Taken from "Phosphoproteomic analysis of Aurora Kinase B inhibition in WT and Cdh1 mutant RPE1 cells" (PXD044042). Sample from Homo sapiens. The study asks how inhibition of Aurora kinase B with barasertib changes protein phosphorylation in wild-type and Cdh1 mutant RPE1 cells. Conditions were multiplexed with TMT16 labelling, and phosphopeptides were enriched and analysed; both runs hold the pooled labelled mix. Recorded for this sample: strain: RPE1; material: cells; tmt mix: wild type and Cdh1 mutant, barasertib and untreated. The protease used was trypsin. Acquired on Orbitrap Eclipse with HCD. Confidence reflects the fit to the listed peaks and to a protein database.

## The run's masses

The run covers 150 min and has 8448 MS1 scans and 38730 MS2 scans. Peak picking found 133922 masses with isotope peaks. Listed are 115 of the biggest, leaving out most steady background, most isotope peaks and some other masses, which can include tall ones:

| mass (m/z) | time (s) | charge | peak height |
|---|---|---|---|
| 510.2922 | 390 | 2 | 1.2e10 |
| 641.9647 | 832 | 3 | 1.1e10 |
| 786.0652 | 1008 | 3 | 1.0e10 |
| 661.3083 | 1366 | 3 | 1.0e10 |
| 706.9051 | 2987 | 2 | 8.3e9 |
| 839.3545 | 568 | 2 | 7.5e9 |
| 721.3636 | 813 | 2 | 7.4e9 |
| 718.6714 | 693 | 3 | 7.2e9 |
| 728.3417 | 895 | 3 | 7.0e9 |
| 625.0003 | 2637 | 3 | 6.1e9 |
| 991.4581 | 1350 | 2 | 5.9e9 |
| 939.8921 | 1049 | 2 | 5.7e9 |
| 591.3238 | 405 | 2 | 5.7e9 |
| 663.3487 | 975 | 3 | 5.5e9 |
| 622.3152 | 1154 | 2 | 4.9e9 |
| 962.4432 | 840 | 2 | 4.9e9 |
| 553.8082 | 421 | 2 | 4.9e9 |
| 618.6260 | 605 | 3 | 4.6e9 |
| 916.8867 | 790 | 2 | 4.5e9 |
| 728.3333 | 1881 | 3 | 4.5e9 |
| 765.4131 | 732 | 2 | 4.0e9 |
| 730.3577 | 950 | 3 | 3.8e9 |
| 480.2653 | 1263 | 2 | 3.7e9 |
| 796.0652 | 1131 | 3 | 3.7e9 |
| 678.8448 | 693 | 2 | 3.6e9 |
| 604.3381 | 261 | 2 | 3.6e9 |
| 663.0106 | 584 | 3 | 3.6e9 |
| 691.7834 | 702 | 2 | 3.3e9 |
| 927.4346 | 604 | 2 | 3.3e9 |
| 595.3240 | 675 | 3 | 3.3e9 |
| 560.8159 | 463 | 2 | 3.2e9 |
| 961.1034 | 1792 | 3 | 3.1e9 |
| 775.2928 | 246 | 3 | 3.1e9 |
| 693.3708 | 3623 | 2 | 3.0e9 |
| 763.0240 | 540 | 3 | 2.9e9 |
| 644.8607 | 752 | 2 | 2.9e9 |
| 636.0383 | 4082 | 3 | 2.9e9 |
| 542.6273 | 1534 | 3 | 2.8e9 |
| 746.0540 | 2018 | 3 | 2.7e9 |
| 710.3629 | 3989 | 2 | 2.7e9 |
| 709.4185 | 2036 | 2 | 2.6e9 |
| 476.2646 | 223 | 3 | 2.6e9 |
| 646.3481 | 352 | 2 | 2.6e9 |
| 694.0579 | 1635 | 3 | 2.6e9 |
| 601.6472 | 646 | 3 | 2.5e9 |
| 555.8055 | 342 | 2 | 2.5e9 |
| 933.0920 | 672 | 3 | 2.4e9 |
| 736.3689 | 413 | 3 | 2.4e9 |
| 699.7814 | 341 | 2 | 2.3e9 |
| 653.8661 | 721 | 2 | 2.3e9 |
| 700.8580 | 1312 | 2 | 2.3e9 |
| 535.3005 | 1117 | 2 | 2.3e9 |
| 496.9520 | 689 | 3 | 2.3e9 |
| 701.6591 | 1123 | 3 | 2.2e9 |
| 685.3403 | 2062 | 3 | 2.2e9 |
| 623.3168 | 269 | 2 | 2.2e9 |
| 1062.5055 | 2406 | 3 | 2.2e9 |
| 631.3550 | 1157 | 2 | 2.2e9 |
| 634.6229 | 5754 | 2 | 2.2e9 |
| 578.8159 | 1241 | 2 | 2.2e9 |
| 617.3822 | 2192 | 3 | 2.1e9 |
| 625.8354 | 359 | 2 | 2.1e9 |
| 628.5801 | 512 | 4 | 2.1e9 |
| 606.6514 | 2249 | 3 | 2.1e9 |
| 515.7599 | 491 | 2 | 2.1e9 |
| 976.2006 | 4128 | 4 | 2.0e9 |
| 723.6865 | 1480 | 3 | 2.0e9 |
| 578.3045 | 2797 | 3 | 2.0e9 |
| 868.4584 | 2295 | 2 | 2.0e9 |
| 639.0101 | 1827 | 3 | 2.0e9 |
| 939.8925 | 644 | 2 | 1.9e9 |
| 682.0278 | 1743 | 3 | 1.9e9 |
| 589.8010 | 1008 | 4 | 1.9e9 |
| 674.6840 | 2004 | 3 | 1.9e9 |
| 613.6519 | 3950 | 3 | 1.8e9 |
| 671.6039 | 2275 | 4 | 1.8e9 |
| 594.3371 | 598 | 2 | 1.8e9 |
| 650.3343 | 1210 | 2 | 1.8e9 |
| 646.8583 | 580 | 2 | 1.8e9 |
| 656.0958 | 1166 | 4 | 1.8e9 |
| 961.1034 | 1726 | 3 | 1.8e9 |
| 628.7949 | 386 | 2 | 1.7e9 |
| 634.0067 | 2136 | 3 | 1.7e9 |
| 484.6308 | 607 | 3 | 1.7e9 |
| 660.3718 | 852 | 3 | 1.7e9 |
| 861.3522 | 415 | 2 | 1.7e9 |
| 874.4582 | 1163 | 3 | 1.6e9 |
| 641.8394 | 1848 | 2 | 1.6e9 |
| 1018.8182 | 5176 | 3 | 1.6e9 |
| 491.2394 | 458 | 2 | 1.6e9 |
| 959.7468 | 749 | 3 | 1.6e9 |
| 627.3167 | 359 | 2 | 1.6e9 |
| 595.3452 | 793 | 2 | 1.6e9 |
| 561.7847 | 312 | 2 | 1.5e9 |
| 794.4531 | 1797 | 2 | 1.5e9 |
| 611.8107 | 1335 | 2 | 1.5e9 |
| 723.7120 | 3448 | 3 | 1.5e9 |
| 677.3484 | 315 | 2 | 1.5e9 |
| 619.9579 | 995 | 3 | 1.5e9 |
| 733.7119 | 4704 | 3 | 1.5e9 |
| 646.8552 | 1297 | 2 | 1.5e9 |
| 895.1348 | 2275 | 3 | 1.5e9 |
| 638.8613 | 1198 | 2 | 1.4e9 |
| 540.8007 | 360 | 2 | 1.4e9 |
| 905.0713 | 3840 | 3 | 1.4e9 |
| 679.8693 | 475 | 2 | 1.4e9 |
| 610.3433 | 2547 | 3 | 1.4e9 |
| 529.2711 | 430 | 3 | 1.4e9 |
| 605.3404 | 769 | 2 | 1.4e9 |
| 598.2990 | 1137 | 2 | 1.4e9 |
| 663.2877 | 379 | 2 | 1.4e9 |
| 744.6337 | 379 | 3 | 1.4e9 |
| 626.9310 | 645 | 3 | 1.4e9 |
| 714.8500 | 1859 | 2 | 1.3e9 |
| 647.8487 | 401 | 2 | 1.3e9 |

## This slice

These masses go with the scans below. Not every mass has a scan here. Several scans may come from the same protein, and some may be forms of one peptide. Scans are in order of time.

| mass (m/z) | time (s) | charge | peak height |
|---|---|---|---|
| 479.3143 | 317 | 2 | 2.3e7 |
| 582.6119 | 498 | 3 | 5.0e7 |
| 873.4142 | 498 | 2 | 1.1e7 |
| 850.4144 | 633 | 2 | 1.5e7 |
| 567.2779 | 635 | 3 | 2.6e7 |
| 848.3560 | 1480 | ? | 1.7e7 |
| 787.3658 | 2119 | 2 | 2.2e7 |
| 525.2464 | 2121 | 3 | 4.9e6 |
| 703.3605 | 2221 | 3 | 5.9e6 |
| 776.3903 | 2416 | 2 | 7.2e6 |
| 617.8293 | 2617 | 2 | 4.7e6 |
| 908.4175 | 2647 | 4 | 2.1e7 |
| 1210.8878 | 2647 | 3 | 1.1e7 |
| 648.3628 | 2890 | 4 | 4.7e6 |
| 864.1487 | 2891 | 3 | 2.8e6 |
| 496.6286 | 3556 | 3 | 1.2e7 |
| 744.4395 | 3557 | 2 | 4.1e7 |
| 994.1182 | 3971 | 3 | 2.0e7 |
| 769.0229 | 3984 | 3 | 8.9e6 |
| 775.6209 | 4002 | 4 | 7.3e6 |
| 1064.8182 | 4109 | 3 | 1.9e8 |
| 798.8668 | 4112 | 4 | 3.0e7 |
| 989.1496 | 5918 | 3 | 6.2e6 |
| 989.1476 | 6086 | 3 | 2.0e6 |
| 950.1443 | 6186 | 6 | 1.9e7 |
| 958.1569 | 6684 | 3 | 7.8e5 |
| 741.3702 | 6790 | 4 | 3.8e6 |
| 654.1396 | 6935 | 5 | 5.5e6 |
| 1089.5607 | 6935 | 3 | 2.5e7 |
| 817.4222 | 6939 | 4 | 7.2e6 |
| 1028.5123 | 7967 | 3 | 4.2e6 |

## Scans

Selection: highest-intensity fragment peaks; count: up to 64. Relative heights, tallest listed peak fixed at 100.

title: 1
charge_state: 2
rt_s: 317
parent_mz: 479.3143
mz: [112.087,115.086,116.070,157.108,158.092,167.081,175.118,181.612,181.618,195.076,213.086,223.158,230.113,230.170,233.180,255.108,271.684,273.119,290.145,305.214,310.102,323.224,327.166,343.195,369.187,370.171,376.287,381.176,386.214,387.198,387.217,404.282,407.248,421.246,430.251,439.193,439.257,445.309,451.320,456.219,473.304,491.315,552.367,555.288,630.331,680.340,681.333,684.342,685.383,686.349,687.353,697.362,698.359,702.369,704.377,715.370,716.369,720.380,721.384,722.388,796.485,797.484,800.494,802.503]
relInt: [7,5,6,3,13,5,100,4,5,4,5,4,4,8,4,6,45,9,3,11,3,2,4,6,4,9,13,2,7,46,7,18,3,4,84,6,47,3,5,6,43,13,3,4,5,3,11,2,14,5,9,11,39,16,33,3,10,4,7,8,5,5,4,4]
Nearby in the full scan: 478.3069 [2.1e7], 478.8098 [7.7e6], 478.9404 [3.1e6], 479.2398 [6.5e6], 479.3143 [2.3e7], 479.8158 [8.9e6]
Top hit: no confident match

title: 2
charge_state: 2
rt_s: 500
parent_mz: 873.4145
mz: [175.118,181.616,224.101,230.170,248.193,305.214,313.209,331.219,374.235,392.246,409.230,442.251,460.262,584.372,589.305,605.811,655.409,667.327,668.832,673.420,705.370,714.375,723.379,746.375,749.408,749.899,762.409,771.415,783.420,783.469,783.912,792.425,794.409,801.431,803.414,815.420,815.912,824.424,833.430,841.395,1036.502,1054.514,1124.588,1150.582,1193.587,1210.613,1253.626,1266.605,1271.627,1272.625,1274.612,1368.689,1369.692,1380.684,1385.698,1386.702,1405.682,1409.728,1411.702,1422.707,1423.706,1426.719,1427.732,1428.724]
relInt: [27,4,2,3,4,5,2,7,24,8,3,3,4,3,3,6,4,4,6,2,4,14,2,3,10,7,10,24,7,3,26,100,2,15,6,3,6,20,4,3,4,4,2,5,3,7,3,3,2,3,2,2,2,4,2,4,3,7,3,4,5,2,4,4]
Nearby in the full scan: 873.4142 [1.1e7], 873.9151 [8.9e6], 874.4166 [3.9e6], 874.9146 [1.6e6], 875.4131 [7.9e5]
Top hit: [TMTpro]-S[Phospho]PLAQM[Oxidation]EEERR
Match confidence: 0.99
From: Septin-7 (SEPTIN7, Q16181)
Fragment ions: 175.12 y1, 824.42 precursor-H3PO4^2+, 1210.61 y10-CH4SO, 331.22 y2, 305.21 whole tag, 655.41 b4-H3PO4, 460.26 y3, 584.37 b3-H3PO4, 442.25 y3-H2O, 783.47 b5-H3PO4, 589.31 y4, 1274.61 y10, 313.21 y2-H2O

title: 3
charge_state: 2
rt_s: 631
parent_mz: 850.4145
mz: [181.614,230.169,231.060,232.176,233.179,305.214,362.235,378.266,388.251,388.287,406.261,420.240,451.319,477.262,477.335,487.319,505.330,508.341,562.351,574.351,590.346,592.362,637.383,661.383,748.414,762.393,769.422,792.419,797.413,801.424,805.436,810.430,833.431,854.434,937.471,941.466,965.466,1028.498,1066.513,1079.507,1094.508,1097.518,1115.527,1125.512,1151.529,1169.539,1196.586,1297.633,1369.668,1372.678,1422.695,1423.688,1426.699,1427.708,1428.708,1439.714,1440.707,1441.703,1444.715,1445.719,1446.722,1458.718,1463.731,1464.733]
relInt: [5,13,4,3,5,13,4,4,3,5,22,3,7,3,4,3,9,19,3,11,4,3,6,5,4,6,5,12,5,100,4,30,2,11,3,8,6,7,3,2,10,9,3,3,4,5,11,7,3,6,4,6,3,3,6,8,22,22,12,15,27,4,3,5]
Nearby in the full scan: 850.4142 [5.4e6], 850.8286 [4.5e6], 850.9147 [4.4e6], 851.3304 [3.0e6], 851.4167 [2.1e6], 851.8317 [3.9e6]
Top hit: [TMTpro]-TVS[Phospho]SSGC[Carbamidomethyl]EGK[TMTpro]
Match confidence: 0.70
Runners-up: [TMTpro]-TVSS[Phospho]SGC[Carbamidomethyl]EGK[TMTpro] (0.30)
From: Protein Shroom3 (SHROOM3, Q8TF72)
Fragment ions (first sequence): 801.42 precursor-H3PO4^2+, 406.26 b1, 508.34 y2, 305.21 whole tag, 574.35 b3-H3PO4, 854.43 y5, 1196.59 y9-H3PO4, 1094.51 b8-H3PO4, 1097.52 y8-H3PO4, 505.33 b2, 941.47 y6, 1028.50 y7, 451.32 y1, 637.38 y3, 965.47 b7-H3PO4, 661.38 b4-H3PO4, 797.41 y4, 748.41 b5-H3PO4, 1151.53 b9-H3PO4, 378.27 a1, 477.34 a2, 805.44 b6-H3PO4, 487.32 b2-H2O

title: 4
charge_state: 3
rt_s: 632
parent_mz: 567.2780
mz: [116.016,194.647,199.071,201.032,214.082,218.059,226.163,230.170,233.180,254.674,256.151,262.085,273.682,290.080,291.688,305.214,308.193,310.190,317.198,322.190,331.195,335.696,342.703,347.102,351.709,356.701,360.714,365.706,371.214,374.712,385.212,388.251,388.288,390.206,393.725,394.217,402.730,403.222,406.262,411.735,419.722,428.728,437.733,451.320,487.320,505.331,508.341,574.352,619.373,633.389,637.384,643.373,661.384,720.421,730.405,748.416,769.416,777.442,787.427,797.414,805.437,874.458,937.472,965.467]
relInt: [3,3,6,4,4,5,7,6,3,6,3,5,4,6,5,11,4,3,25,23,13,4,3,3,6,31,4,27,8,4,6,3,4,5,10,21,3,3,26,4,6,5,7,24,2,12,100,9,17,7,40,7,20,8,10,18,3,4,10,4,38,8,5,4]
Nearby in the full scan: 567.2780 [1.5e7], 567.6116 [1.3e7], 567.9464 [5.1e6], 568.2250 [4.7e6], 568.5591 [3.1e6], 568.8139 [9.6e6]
Top hit: [TMTpro]-TVS[Phospho]SSGC[Carbamidomethyl]EGK[TMTpro]
Match confidence: 0.75
Runners-up: [TMTpro]-TVSS[Phospho]SGC[Carbamidomethyl]EGK[TMTpro] (0.20)
From: Protein Shroom3 (SHROOM3, Q8TF72)
Fragment ions (first sequence): 508.34 y2, 637.38 y3, 805.44 b6-H3PO4, 406.26 b1, 451.32 y1, 661.38 b4-H3PO4, 748.42 b5-H3PO4, 619.37 y3-H2O, 505.33 b2, 305.21 whole tag, 574.35 b3-H3PO4, 226.16 y1^2+, 254.67 y2^2+, 290.08 int. C[Carbamidomethyl]E, 262.09 int. C[Carbamidomethyl]E-CO, 218.06 int. GC[Carbamidomethyl], 390.21 y4-H2O^2+, 797.41 y4, 965.47 b7-H3PO4, 310.19 y3-H2O^2+, 347.10 int. GC[Carbamidomethyl]E, 487.32 b2-H2O

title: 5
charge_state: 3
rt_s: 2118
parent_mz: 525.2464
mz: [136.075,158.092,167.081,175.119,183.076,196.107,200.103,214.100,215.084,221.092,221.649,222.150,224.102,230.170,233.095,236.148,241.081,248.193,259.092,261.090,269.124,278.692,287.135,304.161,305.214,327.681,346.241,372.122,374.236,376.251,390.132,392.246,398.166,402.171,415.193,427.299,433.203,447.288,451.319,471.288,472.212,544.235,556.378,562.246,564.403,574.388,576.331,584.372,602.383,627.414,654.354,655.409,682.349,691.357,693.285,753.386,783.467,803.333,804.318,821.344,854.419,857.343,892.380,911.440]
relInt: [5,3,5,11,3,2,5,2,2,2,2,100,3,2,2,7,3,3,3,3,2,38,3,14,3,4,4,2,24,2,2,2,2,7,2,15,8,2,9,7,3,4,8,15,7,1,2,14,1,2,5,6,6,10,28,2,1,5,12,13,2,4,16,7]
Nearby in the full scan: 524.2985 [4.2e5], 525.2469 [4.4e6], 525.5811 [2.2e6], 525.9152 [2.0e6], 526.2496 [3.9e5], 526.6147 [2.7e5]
Top hit: [TMTpro]-S[Phospho]PLAQMEEER
Match confidence: 0.99
From: Septin-7 (SEPTIN7, Q16181)
Fragment ions: 693.29 y5, 892.38 y7, 562.25 y4, 304.16 y2, 584.37 b3-H3PO4, 821.34 y6, 804.32 y6-NH3, 175.12 y1, 433.20 y3, 402.17 y6-H2O^2+, 471.29 b2-H3PO4, 655.41 b4-H3PO4, 682.35 b3, 803.33 y6-H2O, 654.35 a3, 544.24 y4-H2O, 472.21 b1, 158.09 y1-NH3, 287.14 y2-NH3, 305.21 whole tag, 753.39 b4, 415.19 y3-H2O, 372.12 int. MEE-H2O, 390.13 int. MEE, 783.47 b5-H3PO4

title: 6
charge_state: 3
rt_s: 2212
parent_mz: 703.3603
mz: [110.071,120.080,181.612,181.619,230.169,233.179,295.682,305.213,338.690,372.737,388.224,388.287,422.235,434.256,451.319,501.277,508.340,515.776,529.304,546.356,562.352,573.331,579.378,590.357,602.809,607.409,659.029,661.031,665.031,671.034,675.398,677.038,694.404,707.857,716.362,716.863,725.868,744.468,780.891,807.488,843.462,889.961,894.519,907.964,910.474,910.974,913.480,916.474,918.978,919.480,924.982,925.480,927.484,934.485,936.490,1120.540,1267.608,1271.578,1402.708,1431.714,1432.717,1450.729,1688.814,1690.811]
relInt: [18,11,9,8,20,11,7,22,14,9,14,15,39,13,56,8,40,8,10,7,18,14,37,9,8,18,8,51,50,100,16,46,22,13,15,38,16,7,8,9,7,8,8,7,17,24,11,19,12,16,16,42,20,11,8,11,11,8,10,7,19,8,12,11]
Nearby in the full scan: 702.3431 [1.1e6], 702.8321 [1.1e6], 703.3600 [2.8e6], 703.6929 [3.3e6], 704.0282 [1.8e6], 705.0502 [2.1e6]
Top hit: [TMTpro]-ERPSS[Phospho]WSSLDQK[TMTpro]
Match confidence: 0.60
Runners-up: [TMTpro]-ERPS[Phospho]SWSSLDQK[TMTpro] (0.35)
From: Protein Shroom3 (SHROOM3, Q8TF72)
Fragment ions (first sequence): 451.32 y1, 422.24 b5-H3PO4^2+, 579.38 y2, 305.21 whole tag, 694.40 y3, 562.35 y2-NH3, 716.36 b10-H3PO4^2+, 573.33 b2-NH3, 434.26 b1, 590.36 b2, 807.49 y4, 894.52 y5, 295.68 b2^2+, 1431.71 b10-H3PO4, 843.46 b5-H3PO4

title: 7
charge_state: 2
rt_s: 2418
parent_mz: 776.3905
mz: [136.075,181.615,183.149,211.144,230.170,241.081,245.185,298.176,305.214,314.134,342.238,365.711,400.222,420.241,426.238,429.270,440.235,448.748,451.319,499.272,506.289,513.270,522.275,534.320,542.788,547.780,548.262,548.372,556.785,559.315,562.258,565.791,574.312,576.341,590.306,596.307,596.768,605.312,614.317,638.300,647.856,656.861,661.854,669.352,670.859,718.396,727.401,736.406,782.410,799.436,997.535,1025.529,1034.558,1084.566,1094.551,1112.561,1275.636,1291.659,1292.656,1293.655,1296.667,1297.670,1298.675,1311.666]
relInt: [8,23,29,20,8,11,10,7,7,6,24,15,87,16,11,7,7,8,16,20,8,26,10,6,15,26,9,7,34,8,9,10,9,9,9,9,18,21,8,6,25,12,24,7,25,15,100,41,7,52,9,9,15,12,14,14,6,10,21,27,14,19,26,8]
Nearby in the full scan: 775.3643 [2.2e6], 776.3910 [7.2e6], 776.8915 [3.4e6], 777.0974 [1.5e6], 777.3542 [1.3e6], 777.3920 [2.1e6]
Top hit: [TMTpro]-DRPGS[Phospho]PESPLL
Match confidence: 0.99
From: Protein Shroom3 (SHROOM3, Q8TF72)
Fragment ions: 727.40 precursor-H3PO4^2+, 400.22 b5-H3PO4^2+, 799.44 b5-H3PO4, 556.79 b8-H3PO4^2+, 183.15 int. PL-CO, 513.27 b7-H3PO4^2+, 342.24 y3, 661.85 b10-H3PO4^2+, 605.31 b9-H3PO4^2+, 211.14 int. PL, 596.77 b8-H2O^2+, 420.24 b1, 1034.56 y10-H3PO4, 1112.56 b8-H3PO4, 245.19 y2, 1025.53 b7-H3PO4, 576.34 b2, 562.26 b7^2+, 448.75 b6-H3PO4^2+, 559.32 b2-NH3, 429.27 y4, 305.21 whole tag, 298.18 int. SPL, 314.13 int. PES

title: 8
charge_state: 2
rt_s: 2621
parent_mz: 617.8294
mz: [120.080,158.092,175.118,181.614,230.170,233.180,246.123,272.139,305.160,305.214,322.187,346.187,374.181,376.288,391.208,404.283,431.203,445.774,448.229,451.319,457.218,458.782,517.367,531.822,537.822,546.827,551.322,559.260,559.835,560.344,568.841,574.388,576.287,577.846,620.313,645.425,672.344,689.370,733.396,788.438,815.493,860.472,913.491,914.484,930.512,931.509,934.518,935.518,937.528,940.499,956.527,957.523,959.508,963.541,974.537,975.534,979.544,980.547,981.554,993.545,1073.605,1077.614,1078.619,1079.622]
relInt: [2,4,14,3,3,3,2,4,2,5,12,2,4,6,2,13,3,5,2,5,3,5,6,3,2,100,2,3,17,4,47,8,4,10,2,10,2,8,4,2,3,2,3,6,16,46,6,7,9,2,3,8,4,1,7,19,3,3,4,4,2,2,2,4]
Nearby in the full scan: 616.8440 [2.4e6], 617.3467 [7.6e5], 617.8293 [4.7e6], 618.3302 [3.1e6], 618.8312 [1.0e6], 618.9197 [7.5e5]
Top hit: [TMTpro]-VLGATS[Phospho]FR
Match confidence: 0.95
Runners-up: [TMTpro]-VLGAT[Phospho]SFR (0.05)
From: Protein Shroom3 (SHROOM3, Q8TF72)
Fragment ions (first sequence): 568.84 precursor-H3PO4^2+, 175.12 y1, 404.28 b1, 322.19 y2, 645.43 b4, 574.39 b3, 517.37 b2, 376.29 a1, 305.21 whole tag, 733.40 y7-H3PO4, 158.09 y1-NH3, 815.49 b6-H3PO4, 391.21 y3-H3PO4, 120.08 Imm-F, 620.31 y6-H3PO4, 305.16 y2-NH3

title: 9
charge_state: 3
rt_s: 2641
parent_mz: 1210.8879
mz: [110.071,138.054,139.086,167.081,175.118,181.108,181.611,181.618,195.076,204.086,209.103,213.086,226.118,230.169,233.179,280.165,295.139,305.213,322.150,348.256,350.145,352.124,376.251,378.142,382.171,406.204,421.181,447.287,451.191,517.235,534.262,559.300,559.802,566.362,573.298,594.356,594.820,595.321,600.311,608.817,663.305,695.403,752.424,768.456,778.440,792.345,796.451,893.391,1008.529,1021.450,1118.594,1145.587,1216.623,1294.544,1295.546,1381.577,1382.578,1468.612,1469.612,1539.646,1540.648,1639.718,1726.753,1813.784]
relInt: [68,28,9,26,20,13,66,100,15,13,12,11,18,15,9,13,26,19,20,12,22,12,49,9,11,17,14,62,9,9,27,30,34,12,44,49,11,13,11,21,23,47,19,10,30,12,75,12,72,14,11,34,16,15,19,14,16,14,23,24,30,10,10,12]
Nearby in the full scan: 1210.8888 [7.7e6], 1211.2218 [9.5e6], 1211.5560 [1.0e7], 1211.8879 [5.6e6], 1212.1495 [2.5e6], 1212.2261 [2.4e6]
Top hit: [TMTpro]-AAFTTPDHAPLS[Phospho]PQSSVASSGSEQTEEQGSSR
Match confidence: 0.75
Runners-up: [TMTpro]-AAFTTPDHAPLSPQSS[Phospho]VASSGSEQTEEQGSSR (0.10); [TMTpro]-AAFTTPDHAPLSPQS[Phospho]SVASSGSEQTEEQGSSR (0.10)
From: Protein Smaug homolog 2 (SAMD4B, Q5PRF9)
Fragment ions (first sequence): 796.45 b5, 1008.53 b7, 110.07 Imm-H, 447.29 b2, 594.36 b3, 376.25 b1, 695.40 b4, 573.30 b8^2+, 1145.59 b8, 1540.65 y15 isotope, 778.44 b5-H2O, 534.26 y5, 1539.65 y15, 663.31 y6, 1469.61 y14 isotope, 350.15 int. PDH, 608.82 b9^2+, 175.12 y1, 305.21 whole tag, 1295.55 y12 isotope, 226.12 int. PQ, 406.20 y4, 1216.62 b9, 1382.58 y13 isotope, 1294.54 y12, 1021.45 y9, 1381.58 y13, 421.18 int. PDHA, 1468.61 y14, 181.11 int. HA-CO, 348.26 a1, 792.35 y7, 893.39 y8, 209.10 int. HA, 566.36 a3, 213.09 int. PD, 768.46 a5, 517.24 y5-NH3, 451.19 int. TPDH, 378.14 int. PLS[Phospho]

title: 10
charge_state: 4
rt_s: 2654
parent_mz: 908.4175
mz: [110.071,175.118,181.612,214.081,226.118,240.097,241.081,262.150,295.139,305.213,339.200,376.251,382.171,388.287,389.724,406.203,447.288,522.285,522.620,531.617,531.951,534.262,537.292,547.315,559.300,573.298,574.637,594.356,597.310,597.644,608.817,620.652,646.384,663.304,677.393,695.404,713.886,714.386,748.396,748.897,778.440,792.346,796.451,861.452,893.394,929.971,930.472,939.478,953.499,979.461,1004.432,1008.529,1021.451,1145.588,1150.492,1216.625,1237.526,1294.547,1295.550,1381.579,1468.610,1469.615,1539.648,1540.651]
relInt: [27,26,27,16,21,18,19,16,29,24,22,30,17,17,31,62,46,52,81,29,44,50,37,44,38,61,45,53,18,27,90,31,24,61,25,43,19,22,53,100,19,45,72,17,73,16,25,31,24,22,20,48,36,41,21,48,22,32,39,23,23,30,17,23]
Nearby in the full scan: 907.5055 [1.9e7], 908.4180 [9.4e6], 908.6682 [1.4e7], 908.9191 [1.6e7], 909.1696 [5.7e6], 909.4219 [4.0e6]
Top hit: [TMTpro]-AAFTTPDHAPLS[Phospho]PQSSVASSGSEQTEEQGSSR
Match confidence: 0.95
From: Protein Smaug homolog 2 (SAMD4B, Q5PRF9)
Fragment ions: 608.82 b9^2+, 893.39 y8, 796.45 b5, 406.20 y4, 573.30 b8^2+, 663.30 y6, 748.40 b12-H3PO4^2+, 594.36 b3, 534.26 y5, 1008.53 b7, 1216.63 b9, 447.29 b2, 792.35 y7, 695.40 b4, 1145.59 b8, 1295.55 y12 isotope, 1021.45 y9, 1294.55 y12, 1469.62 y14 isotope, 376.25 b1, 110.07 Imm-H, 175.12 y1, 677.39 b4-H2O, 305.21 whole tag, 1468.61 y14, 1540.65 y15 isotope, 1381.58 y13, 1237.53 y11, 714.39 b11^2+ isotope, 226.12 int. PQ, 1150.49 y10, 1004.43 y9-NH3, 713.89 b11^2+, 778.44 b5-H2O, 1539.65 y15, 262.15 y2

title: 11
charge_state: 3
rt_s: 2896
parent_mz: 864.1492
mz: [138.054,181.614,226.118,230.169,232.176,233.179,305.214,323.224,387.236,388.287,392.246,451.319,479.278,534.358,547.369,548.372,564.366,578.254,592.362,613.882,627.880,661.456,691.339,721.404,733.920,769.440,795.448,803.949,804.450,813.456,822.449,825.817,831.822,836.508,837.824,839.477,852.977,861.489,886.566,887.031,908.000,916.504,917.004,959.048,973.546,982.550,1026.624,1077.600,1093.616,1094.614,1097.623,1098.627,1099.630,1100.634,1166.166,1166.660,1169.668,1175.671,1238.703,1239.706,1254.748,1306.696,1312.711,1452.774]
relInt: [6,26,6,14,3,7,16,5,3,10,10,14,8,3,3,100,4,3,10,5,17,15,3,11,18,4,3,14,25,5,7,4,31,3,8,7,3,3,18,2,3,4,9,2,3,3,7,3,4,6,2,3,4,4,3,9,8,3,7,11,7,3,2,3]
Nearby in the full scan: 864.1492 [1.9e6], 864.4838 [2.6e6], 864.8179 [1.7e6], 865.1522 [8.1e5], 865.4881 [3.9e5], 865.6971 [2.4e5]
Top hit: [TMTpro]-SSIETK[TMTpro]PDAS[Phospho]PQLPK[TMTpro]
Match confidence: 0.99
From: Protein Aster-B (GRAMD1B, Q3KR37)
Fragment ions: 548.37 y2, 804.45 b10-H3PO4^2+ isotope, 733.92 b8^2+, 886.57 y5, 627.88 b6^2+, 305.21 whole tag, 661.46 y3, 803.95 b10-H3PO4^2+, 451.32 y1, 721.40 b4, 592.36 b3, 392.25 b1, 479.28 b2, 1254.75 b6, 822.45 b5, 1238.70 y9-H3PO4, 1026.62 y7-H3PO4, 226.12 int. PQ, 769.44 b9^2+, 564.37 a3, 916.50 b12-H3PO4^2+, 534.36 int. TK[TMTpro]

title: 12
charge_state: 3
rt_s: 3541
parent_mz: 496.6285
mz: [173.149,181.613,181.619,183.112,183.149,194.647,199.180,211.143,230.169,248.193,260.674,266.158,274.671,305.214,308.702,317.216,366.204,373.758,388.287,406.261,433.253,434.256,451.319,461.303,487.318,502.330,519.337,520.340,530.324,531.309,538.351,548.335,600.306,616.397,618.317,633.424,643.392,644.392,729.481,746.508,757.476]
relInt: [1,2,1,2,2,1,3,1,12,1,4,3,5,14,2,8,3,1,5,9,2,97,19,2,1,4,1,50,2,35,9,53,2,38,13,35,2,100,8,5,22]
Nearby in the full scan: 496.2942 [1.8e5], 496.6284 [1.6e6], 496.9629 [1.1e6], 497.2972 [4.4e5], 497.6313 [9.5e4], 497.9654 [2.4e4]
Top hit: [TMTpro]-EPLIIS[Phospho]K[TMTpro]
Match confidence: 0.70
Runners-up: [TMTpro]-EPLILS[Phospho]K[TMTpro] (0.25)
From: Protein Shroom3 (SHROOM3, Q8TF72) (or a close relative)
Fragment ions (first sequence): 644.39 b3, 434.26 b1, 520.34 y2-H3PO4, 616.40 a3, 633.42 y3-H3PO4, 531.31 b2, 757.48 b4, 451.32 y1, 305.21 whole tag, 618.32 y2, 406.26 a1, 729.48 a4, 317.22 y3-H3PO4^2+, 746.51 y4-H3PO4, 260.67 y2-H3PO4^2+, 366.20 y3^2+, 183.15 int. PL-CO, 600.31 y2-H2O, 211.14 int. PL, 373.76 y4-H3PO4^2+

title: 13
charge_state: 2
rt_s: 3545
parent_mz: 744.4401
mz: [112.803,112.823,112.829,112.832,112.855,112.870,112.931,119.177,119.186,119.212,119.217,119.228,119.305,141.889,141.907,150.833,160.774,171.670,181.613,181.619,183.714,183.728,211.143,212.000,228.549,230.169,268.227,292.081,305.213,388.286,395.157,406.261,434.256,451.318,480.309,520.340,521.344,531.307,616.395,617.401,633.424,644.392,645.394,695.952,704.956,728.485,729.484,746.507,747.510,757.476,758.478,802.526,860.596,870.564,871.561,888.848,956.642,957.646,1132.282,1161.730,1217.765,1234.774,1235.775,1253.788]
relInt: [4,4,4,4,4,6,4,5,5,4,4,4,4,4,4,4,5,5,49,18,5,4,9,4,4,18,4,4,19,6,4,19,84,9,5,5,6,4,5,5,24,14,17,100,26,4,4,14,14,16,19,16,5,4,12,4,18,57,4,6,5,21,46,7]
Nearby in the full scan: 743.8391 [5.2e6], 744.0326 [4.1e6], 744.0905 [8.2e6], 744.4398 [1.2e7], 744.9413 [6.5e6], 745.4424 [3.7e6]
Top hit: [TMTpro]-EPLIIS[Phospho]K[TMTpro]
Match confidence: 0.70
Runners-up: [TMTpro]-EPLILS[Phospho]K[TMTpro] (0.25)
From: Protein Shroom3 (SHROOM3, Q8TF72) (or a close relative)
Fragment ions (first sequence): 434.26 b1, 633.42 y3-H3PO4, 406.26 a1, 305.21 whole tag, 956.64 y6-H3PO4, 757.48 b4, 746.51 y4-H3PO4, 644.39 b3, 451.32 y1, 520.34 y2-H3PO4, 616.40 a3, 729.48 a4, 531.31 b2, 870.56 b5

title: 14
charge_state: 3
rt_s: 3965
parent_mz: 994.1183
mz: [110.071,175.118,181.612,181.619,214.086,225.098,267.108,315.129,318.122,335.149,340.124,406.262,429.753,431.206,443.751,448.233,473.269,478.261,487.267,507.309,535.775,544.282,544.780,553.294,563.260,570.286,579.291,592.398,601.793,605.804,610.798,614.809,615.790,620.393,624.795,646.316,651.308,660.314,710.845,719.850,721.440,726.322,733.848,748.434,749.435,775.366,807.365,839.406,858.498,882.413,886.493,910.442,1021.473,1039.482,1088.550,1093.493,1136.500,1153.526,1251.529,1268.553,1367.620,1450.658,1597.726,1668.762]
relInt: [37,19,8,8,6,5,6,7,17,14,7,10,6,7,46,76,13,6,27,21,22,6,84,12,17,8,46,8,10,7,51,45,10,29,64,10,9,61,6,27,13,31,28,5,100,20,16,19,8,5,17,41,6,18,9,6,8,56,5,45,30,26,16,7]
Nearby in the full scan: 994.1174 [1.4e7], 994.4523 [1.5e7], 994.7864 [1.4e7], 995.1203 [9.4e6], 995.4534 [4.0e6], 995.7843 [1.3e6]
Top hit: not identified

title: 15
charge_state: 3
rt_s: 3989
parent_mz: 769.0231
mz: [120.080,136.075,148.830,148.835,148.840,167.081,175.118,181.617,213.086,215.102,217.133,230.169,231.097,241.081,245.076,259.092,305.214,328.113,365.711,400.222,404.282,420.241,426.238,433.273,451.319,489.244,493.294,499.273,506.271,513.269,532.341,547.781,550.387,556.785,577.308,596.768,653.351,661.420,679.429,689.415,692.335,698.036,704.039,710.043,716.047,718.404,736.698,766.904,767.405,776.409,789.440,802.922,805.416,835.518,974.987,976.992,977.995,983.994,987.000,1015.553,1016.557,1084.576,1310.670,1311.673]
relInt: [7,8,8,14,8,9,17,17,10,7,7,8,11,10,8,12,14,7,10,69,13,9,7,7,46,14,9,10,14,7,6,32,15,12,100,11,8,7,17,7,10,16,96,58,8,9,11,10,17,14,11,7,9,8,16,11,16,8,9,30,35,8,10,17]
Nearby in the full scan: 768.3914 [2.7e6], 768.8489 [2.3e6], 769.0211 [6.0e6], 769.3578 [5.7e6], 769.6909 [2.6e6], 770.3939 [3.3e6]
Top hit: [TMTpro]-DRPGS[Phospho]PES[Phospho]PLLDAPFSR
Match confidence: 0.99
From: Protein Shroom3 (SHROOM3, Q8TF72)
Fragment ions: 577.31 y5, 400.22 b5-H3PO4^2+, 1016.56 y9 isotope, 1015.55 y9, 175.12 y1, 305.21 whole tag, 506.27 y4, 489.24 y4-NH3, 596.77 b8-H3PO4^2+, 365.71 b4^2+, 692.34 y6, 1310.67 y12-H3PO4, 499.27 y9-H2O^2+, 805.42 y7, 420.24 b1, 1084.58 y10-H3PO4, 120.08 Imm-F, 513.27 b7-H3PO4^2+

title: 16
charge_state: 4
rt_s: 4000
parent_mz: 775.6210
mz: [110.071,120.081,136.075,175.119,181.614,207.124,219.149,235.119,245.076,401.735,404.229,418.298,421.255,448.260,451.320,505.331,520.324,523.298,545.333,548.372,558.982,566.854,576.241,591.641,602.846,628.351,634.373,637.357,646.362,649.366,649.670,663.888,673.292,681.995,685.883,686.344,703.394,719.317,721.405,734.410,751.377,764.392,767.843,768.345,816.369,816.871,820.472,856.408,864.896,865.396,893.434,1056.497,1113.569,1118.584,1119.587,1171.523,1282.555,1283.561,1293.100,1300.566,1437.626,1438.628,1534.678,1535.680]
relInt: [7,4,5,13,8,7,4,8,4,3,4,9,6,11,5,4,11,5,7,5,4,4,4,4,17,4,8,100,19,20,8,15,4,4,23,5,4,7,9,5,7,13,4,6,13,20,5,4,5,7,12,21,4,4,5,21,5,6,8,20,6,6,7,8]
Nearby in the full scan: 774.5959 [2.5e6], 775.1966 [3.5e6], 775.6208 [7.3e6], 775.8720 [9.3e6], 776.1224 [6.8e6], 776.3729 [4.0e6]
Top hit: [TMTpro]-ISESVLRDS[Phospho]PPPHEDYEDEVFVR
Match confidence: 0.99
From: Protein Shroom3 (SHROOM3, Q8TF72)
Fragment ions: 637.36 b9-H3PO4^2+, 685.88 b10-H3PO4^2+, 1056.50 y8, 1171.52 y9, 649.37 y5, 1300.57 y10, 816.87 y13^2+ isotope, 602.85 b8^2+, 175.12 y1, 816.37 y13^2+, 764.39 y6, 893.43 y7, 520.32 y4, 721.41 b4, 418.30 b1, 634.37 b3, 235.12 int. PH, 1535.68 y12 isotope, 865.40 y14^2+ isotope, 110.07 Imm-H, 719.32 y11^2+, 207.12 int. PH-CO, 545.33 b7^2+, 1534.68 y12, 1438.63 y11 isotope, 421.26 y3, 1437.63 y11, 768.35 y12^2+ isotope, 1283.56 y10-H2O isotope, 734.41 b11-H3PO4^2+, 686.34 b9^2+, 820.47 b5, 864.90 y14^2+, 136.08 Imm-Y, 1282.56 y10-H2O, 703.39 b4-H2O, 767.84 y12^2+, 505.33 b2, 576.24 int. PPHED, 673.29 int. PPPHED, 682.00 b15^3+, 245.08 int. ED, 404.23 y3-NH3, 120.08 Imm-F

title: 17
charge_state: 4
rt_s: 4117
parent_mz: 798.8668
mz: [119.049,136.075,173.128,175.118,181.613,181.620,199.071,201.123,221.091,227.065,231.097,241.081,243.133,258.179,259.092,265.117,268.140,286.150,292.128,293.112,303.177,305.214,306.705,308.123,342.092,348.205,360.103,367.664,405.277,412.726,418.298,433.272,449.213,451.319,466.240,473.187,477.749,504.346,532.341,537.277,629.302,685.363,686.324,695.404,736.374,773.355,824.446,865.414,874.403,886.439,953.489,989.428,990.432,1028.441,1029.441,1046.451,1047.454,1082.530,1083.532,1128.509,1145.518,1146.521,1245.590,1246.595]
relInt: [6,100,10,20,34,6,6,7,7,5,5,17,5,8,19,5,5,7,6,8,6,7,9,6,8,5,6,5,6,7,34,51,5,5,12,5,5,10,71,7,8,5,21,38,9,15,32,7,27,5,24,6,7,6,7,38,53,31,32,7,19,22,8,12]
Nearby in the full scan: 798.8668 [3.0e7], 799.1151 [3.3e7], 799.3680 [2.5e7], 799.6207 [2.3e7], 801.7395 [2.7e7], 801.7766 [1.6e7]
Top hit: [TMTpro]-QVYEEEYGSSLEDDVVGDTSGYYQR
Match confidence: 0.99
From: Annexin A5 (ANXA5, P08758)
Fragment ions: 136.08 Imm-Y, 532.34 b2, 1047.45 y19-NH3^2+, 433.27 b1, 695.40 b3, 1046.45 y9, 824.45 b4, 1083.53 b6 isotope, 1082.53 b6, 874.40 y7, 953.49 b5, 1146.52 y10 isotope, 686.32 y5, 175.12 y1, 1145.52 y10, 259.09 int. EE, 241.08 int. EE-H2O, 773.36 y6, 466.24 y3, 1246.60 b7 isotope, 173.13 int. SL-CO, 504.35 a2, 1245.59 b7, 293.11 int. YE, 342.09 int. EDD-H2O, 629.30 y4, 221.09 int. YG, 990.43 y8 isotope, 305.21 whole tag, 286.15 y2-NH3, 201.12 int. SL, 989.43 y8, 308.12 int. YGS, 360.10 int. EDD, 405.28 a1, 303.18 y2, 1028.44 y9-H2O, 292.13 int. YQ, 243.13 int. LE, 265.12 int. YE-CO, 449.21 y3-NH3, 473.19 int. LEDD, 231.10 int. EE-CO

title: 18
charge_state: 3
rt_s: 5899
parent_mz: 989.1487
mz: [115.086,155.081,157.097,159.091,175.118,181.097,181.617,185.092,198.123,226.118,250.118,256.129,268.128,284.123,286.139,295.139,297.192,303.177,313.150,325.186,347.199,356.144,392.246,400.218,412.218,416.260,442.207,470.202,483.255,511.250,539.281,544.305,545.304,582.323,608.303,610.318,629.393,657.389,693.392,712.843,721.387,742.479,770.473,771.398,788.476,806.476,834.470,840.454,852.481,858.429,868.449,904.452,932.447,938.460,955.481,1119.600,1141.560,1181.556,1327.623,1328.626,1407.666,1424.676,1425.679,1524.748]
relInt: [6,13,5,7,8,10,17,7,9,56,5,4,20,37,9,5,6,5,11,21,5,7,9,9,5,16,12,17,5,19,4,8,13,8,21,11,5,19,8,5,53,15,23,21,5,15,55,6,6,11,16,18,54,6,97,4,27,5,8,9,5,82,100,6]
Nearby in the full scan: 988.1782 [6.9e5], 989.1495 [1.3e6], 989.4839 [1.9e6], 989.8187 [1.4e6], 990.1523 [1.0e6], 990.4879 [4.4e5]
Top hit: [TMTpro]-SM[Oxidation]S[Phospho]LIPTSPQVPGEWPSPEELGAR
Match confidence: 0.99
From: Protein Smaug homolog 2 (SAMD4B, Q5PRF9)
Fragment ions: 1425.68 y13 isotope, 955.48 y9, 1424.68 y13, 226.12 int. PQ, 834.47 b5-H3PO4, 932.45 b5, 721.39 b4-H3PO4, 284.12 int. PGE, 1141.56 y10, 608.30 b3-H3PO4, 771.40 y7, 325.19 int. PQV, 268.13 int. PTS-H2O, 511.25 int. PTSPQ, 904.45 a5, 470.20 int. PGEW, 416.26 y4, 868.45 b5-CH4SO, 155.08 int. PG, 545.30 y5, 313.15 int. SPQ, 610.32 int. PTSPQV, 858.43 y8, 286.14 int. PTS, 392.25 b1, 1328.63 y12 isotope, 198.12 int. PQ-CO, 175.12 y1, 1327.62 y12, 356.14 int. PEE, 185.09 int. SP, 159.09 Imm-W, 938.46 y9-NH3, 412.22 int. SPQV, 295.14 int. SPQ-H2O, 303.18 y3, 712.84 y13^2+, 157.10 int. SP-CO, 539.28 b2, 1119.60 b8-H3PO4

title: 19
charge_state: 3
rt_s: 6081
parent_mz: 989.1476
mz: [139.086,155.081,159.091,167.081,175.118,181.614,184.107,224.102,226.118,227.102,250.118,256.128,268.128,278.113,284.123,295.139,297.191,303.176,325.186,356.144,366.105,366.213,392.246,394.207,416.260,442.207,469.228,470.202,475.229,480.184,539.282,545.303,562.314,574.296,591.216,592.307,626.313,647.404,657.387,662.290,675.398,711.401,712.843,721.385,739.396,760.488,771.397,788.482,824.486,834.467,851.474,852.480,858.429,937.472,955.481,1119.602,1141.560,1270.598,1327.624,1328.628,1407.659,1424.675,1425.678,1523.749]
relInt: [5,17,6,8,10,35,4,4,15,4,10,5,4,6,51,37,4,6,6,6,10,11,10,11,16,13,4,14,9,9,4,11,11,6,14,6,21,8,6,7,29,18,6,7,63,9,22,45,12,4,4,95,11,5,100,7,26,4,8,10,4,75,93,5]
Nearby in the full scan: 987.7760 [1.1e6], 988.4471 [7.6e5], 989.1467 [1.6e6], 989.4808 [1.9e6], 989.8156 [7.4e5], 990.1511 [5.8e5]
The same precursor as scan 18, but 3 min later. A modification may sit on another residue here, which would move the fragments between the two sites. The peaks in common include scan 18's y5, y7, y8, y9, y10, y12, y13 and y13^2+.
Top hit: [TMTpro]-SM[Oxidation]SLIPTS[Phospho]PQVPGEWPSPEELGAR
Match confidence: 0.80
Runners-up: [TMTpro]-SM[Oxidation]SLIPT[Phospho]SPQVPGEWPSPEELGAR (0.20)
From: Protein Smaug homolog 2 (SAMD4B, Q5PRF9)
Fragment ions (first sequence): 955.48 y9, 852.48 b5, 1425.68 y13 isotope, 1424.68 y13, 739.40 b4, 284.12 int. PGE, 788.48 b5-CH4SO, 675.40 b4-CH4SO, 1141.56 y10, 771.40 y7, 626.31 b3, 711.40 a4, 155.08 int. PG, 416.26 y4, 226.12 int. PQ, 470.20 int. PGEW, 591.22 int. PTS[Phospho]PQ, 824.49 a5, 858.43 y8, 545.30 y5, 562.31 b3-CH4SO, 1328.63 y12 isotope, 175.12 y1, 392.25 b1, 366.11 int. PTS[Phospho], 1327.62 y12, 721.39 b4-H2O, 1119.60 b8-H3PO4, 356.14 int. PEE, 159.09 Imm-W, 712.84 y13^2+, 325.19 int. PQV, 303.18 y3, 1523.75 y14, 937.47 y9-H2O, 539.28 b2, 1407.66 y13-NH3, 227.10 int. PE, 834.47 b5-H2O, 1270.60 y11, 469.23 int. PEEL

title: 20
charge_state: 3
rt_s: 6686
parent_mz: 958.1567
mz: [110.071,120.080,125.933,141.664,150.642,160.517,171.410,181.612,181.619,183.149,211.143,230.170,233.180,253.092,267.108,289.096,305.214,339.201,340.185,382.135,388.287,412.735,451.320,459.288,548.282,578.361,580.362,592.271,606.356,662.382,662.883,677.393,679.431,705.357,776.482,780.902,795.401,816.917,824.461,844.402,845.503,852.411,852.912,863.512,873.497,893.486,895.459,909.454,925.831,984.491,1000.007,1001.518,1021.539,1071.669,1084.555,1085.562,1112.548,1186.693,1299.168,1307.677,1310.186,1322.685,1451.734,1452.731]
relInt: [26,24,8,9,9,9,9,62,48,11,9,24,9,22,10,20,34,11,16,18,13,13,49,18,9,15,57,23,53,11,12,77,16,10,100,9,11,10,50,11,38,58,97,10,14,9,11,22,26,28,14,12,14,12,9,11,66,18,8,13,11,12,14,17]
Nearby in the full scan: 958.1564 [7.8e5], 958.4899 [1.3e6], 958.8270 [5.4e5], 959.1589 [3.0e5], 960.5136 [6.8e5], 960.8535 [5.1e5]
Top hit: [TMTpro]-PGFAFC[Carbamidomethyl]QPLEHDLLS[Phospho]PVEK[TMTpro]
Match confidence: 0.99
From: Protein Shroom3 (SHROOM3, Q8TF72)
Fragment ions: 776.48 y4, 852.91 b12^2+ isotope, 677.39 b4, 1112.55 b7, 852.41 b12^2+, 580.36 y2, 606.36 b3, 824.46 b5, 451.32 y1, 845.50 y5-H3PO4, 305.21 whole tag, 984.49 b6, 110.07 Imm-H, 120.08 Imm-F, 592.27 int. PLEHD, 253.09 int. HD, 289.10 int. C[Carbamidomethyl]Q, 1186.69 y8-H3PO4, 459.29 b2, 382.14 int. EHD, 1452.73 b10 isotope, 340.19 int. PLE, 679.43 y3, 578.36 a3, 1000.01 b15-H3PO4^2+, 1451.73 b10, 1071.67 y7-H3PO4, 1322.69 b9, 662.88 y9-H3PO4^2+ isotope, 662.38 y9-H3PO4^2+, 183.15 int. PL-CO, 339.20 int. QPL, 1085.56 a7 isotope, 267.11 int. EH, 705.36 int. PLEHDL, 1084.56 a7, 211.14 int. PL

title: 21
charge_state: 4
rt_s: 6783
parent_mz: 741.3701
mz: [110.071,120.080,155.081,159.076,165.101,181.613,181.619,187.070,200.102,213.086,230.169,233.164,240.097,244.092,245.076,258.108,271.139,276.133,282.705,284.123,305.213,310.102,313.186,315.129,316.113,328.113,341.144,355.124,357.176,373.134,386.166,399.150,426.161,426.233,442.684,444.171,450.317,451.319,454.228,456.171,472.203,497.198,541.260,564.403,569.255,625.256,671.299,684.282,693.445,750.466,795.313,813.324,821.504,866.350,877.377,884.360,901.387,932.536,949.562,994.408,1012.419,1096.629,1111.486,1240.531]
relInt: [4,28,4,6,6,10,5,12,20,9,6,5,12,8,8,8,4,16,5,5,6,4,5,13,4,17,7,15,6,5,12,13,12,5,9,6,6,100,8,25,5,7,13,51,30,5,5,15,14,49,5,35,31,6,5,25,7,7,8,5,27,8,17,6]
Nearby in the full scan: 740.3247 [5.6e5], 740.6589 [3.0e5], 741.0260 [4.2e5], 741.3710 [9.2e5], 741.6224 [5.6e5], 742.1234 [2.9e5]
Top hit: DPDAGIDEAQVEQDAQALFQAGELK[TMTpro]
Match confidence: 0.99
From: Annexin A5 (ANXA5, P08758)
Fragment ions: 451.32 y1, 564.40 y2, 750.47 y4, 813.32 b8, 821.50 y5, 569.26 b6, 120.08 Imm-F, 1012.42 b10, 884.36 b9, 456.17 b5, 200.10 int. AQ, 1111.49 b11, 328.11 b3, 276.13 int. FQ, 355.12 int. EQD-H2O, 684.28 b7, 693.45 y3, 399.15 b4, 315.13 int. QDA, 541.26 a6, 187.07 int. DA, 240.10 int. EQ-H2O, 386.17 int. DAQA, 213.09 b2, 1096.63 y7, 454.23 int. PDAGI, 245.08 int. DE, 258.11 int. EQ, 244.09 int. QD, 949.56 y6, 932.54 y6-NH3, 341.14 int. PDAG, 444.17 int. DEAQ, 1240.53 b12, 159.08 int. DA-CO, 357.18 int. QVE, 866.35 b9-H2O, 305.21 whole tag, 472.20 int. VEQD, 313.19 int. QAL, 282.71 y2^2+, 284.12 int. PDA, 795.31 b8-H2O, 994.41 b10-H2O, 373.13 int. EQD, 310.10 b3-H2O, 271.14 int. AQA, 316.11 int. DEA

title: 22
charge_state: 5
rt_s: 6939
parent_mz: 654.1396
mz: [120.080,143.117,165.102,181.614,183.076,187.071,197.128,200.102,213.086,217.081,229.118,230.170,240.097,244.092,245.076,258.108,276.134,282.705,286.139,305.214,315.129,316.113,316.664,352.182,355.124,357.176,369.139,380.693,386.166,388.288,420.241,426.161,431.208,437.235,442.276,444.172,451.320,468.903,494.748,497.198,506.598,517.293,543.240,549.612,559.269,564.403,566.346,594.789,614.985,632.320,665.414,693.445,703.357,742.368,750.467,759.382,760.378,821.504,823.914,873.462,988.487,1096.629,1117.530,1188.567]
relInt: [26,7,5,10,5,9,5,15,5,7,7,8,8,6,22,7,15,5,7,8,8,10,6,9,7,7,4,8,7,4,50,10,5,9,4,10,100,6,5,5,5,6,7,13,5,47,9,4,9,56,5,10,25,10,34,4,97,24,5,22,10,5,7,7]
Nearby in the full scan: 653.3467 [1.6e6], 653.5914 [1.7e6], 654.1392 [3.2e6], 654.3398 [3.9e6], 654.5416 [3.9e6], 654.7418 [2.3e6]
Relative to scan 21, the neutral mass is about 304.21 Da heavier. The peaks in common include scan 21's y1, y2, y2^2+, y3, y4, y5 and y7. Shifted by that mass: that scan's b2 to 517.29, b3 to 632.32, b4 to 703.36, b5 to 760.38, b6 to 873.46.
Top hit: [TMTpro]-DPDAGIDEAQVEQDAQALFQAGELK[TMTpro]
Match confidence: 0.99
From: Annexin A5 (ANXA5, P08758)
Fragment ions: 451.32 y1, 760.38 b5, 632.32 b3, 420.24 b1, 564.40 y2, 750.47 y4, 120.08 Imm-F, 703.36 b4, 821.50 y5, 245.08 int. DE, 873.46 b6, 276.13 int. FQ, 200.10 int. AQ, 316.11 int. DEA, 444.17 int. DEAQ, 742.37 b5-H2O, 988.49 b7, 693.45 y3, 187.07 int. DA, 240.10 int. EQ-H2O, 315.13 int. QDA, 305.21 whole tag, 1188.57 b9, 258.11 int. EQ, 286.14 int. GID, 229.12 int. ID, 1117.53 b8, 386.17 int. DAQA, 357.18 int. QVE, 217.08 int. DE-CO, 244.09 int. QD, 517.29 b2, 1096.63 y7, 213.09 int. PD, 282.71 y2^2+

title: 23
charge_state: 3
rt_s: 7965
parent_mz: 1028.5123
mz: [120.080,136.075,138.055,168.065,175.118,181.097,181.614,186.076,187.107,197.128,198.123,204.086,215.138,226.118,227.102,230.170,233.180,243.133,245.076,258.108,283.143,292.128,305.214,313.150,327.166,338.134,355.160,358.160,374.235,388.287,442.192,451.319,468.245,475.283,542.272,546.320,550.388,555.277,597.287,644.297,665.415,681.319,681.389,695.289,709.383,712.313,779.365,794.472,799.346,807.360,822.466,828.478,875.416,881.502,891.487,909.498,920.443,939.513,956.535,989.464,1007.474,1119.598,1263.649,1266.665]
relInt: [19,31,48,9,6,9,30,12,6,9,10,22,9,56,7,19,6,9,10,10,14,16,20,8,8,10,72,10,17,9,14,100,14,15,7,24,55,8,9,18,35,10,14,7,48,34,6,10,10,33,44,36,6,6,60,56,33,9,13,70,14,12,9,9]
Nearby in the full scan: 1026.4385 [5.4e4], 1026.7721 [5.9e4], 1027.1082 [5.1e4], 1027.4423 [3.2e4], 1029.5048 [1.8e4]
Top hit: [TMTpro]-S[Phospho]TAYLSPQELEDVFYQYDVK[TMTpro]
Match confidence: 0.80
Runners-up: [TMTpro]-ST[Phospho]AYLSPQELEDVFYQYDVK[TMTpro] (0.20)
From: Mixed lineage kinase domain-like protein (MLKL, Q8NB16)
Fragment ions (first sequence): 451.32 y1, 355.16 int. PQE, 989.46 b6-H2O, 226.12 int. PQ, 909.50 b6-H3PO4, 550.39 y2, 709.38 b4-H3PO4, 822.47 b5-H3PO4, 828.48 y4, 665.42 y3, 712.31 int. PQELED, 807.36 b4, 920.44 b5, 136.08 Imm-Y, 546.32 b3-H3PO4, 305.21 whole tag, 120.08 Imm-F, 644.30 b3, 292.13 int. YQ, 475.28 b2-H3PO4, 468.25 int. PQEL, 442.19 int. SPQE, 1007.47 b6, 956.54 y5, 1119.60 y6, 358.16 int. LED, 258.11 int. QE, 198.12 int. PQ-CO, 245.08 int. ED, 215.14 int. EL-CO, 243.13 int. EL, 597.29 int. PQELE, 1266.67 y7, 1263.65 b9-H3PO4, 939.51 y5-NH3, 313.15 int. SPQ, 779.37 a4

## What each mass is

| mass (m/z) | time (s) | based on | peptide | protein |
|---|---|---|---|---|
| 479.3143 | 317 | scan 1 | unknown | - |
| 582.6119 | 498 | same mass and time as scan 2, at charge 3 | [TMTpro]-S[Phospho]PLAQM[Oxidation]EEERR | SEPTIN7 |
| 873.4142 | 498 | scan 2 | [TMTpro]-S[Phospho]PLAQM[Oxidation]EEERR | SEPTIN7 |
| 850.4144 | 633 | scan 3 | [TMTpro]-TVS[Phospho]SSGC[Carbamidomethyl]EGK[TMTpro] (site uncertain) | SHROOM3 |
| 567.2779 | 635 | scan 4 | [TMTpro]-TVS[Phospho]SSGC[Carbamidomethyl]EGK[TMTpro] (site uncertain) | SHROOM3 |
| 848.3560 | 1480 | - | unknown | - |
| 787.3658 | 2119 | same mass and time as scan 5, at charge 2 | [TMTpro]-S[Phospho]PLAQMEEER | SEPTIN7 |
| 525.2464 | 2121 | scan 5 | [TMTpro]-S[Phospho]PLAQMEEER | SEPTIN7 |
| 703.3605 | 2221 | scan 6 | [TMTpro]-ERPSS[Phospho]WSSLDQK[TMTpro] (site uncertain) | SHROOM3 |
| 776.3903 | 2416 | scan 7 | [TMTpro]-DRPGS[Phospho]PESPLL | SHROOM3 |
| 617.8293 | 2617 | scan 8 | [TMTpro]-VLGATS[Phospho]FR (site uncertain) | SHROOM3 |
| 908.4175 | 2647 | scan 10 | [TMTpro]-AAFTTPDHAPLS[Phospho]PQSSVASSGSEQTEEQGSSR | SAMD4B |
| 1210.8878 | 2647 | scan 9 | [TMTpro]-AAFTTPDHAPLS[Phospho]PQSSVASSGSEQTEEQGSSR (site uncertain) | SAMD4B |
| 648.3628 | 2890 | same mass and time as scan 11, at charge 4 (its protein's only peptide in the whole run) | [TMTpro]-SSIETK[TMTpro]PDAS[Phospho]PQLPK[TMTpro] | GRAMD1B (rests on one peptide) |
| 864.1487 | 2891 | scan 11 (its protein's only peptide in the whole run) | [TMTpro]-SSIETK[TMTpro]PDAS[Phospho]PQLPK[TMTpro] | GRAMD1B (rests on one peptide) |
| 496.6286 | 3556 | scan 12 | [TMTpro]-EPLIIS[Phospho]K[TMTpro] (I or L uncertain) | SHROOM3 (or a close relative) |
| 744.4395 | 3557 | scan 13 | [TMTpro]-EPLIIS[Phospho]K[TMTpro] (I or L uncertain) | SHROOM3 (or a close relative) |
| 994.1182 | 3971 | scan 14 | unknown | - |
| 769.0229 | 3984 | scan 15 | [TMTpro]-DRPGS[Phospho]PES[Phospho]PLLDAPFSR | SHROOM3 |
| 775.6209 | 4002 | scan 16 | [TMTpro]-ISESVLRDS[Phospho]PPPHEDYEDEVFVR | SHROOM3 |
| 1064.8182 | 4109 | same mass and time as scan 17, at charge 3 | [TMTpro]-QVYEEEYGSSLEDDVVGDTSGYYQR | ANXA5 |
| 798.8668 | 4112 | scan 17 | [TMTpro]-QVYEEEYGSSLEDDVVGDTSGYYQR | ANXA5 |
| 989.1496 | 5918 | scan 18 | [TMTpro]-SM[Oxidation]S[Phospho]LIPTSPQVPGEWPSPEELGAR | SAMD4B |
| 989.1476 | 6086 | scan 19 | [TMTpro]-SM[Oxidation]SLIPTS[Phospho]PQVPGEWPSPEELGAR (site uncertain) | SAMD4B |
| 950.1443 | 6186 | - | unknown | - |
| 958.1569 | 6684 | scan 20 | [TMTpro]-PGFAFC[Carbamidomethyl]QPLEHDLLS[Phospho]PVEK[TMTpro] | SHROOM3 |
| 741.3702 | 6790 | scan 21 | DPDAGIDEAQVEQDAQALFQAGELK[TMTpro] | ANXA5 |
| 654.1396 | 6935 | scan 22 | [TMTpro]-DPDAGIDEAQVEQDAQALFQAGELK[TMTpro] | ANXA5 |
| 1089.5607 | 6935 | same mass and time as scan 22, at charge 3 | [TMTpro]-DPDAGIDEAQVEQDAQALFQAGELK[TMTpro] | ANXA5 |
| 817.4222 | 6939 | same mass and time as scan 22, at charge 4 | [TMTpro]-DPDAGIDEAQVEQDAQALFQAGELK[TMTpro] | ANXA5 |
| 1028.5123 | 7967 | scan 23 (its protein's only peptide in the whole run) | [TMTpro]-S[Phospho]TAYLSPQELEDVFYQYDVK[TMTpro] (site uncertain) | MLKL (rests on one peptide) |

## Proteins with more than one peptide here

- Scans 2 and 5: 2 peptides of Septin-7 (SEPTIN7, Q16181). These scans cover residues 334-344 of its 437 residues.
- Scans 3, 4, 6, 7, 8, 12, 13, 15, 16 and 20: 8 peptides of Protein Shroom3 (SHROOM3, Q8TF72). These scans cover residues 50-56, 399-410, 526-544, 906-922, 935-942, 1489-1511 and 1723-1732 of its 1996 residues. 1 of the peptides could also come from a close relative.
- Scans 9, 10, 18 and 19: 2 peptides of Protein Smaug homolog 2 (SAMD4B, Q5PRF9). These scans cover residues 236-291 of its 694 residues.
- Scans 17, 21 and 22: 2 peptides of Annexin A5 (ANXA5, P08758). These scans cover residues 127-151 and 162-186 of its 320 residues.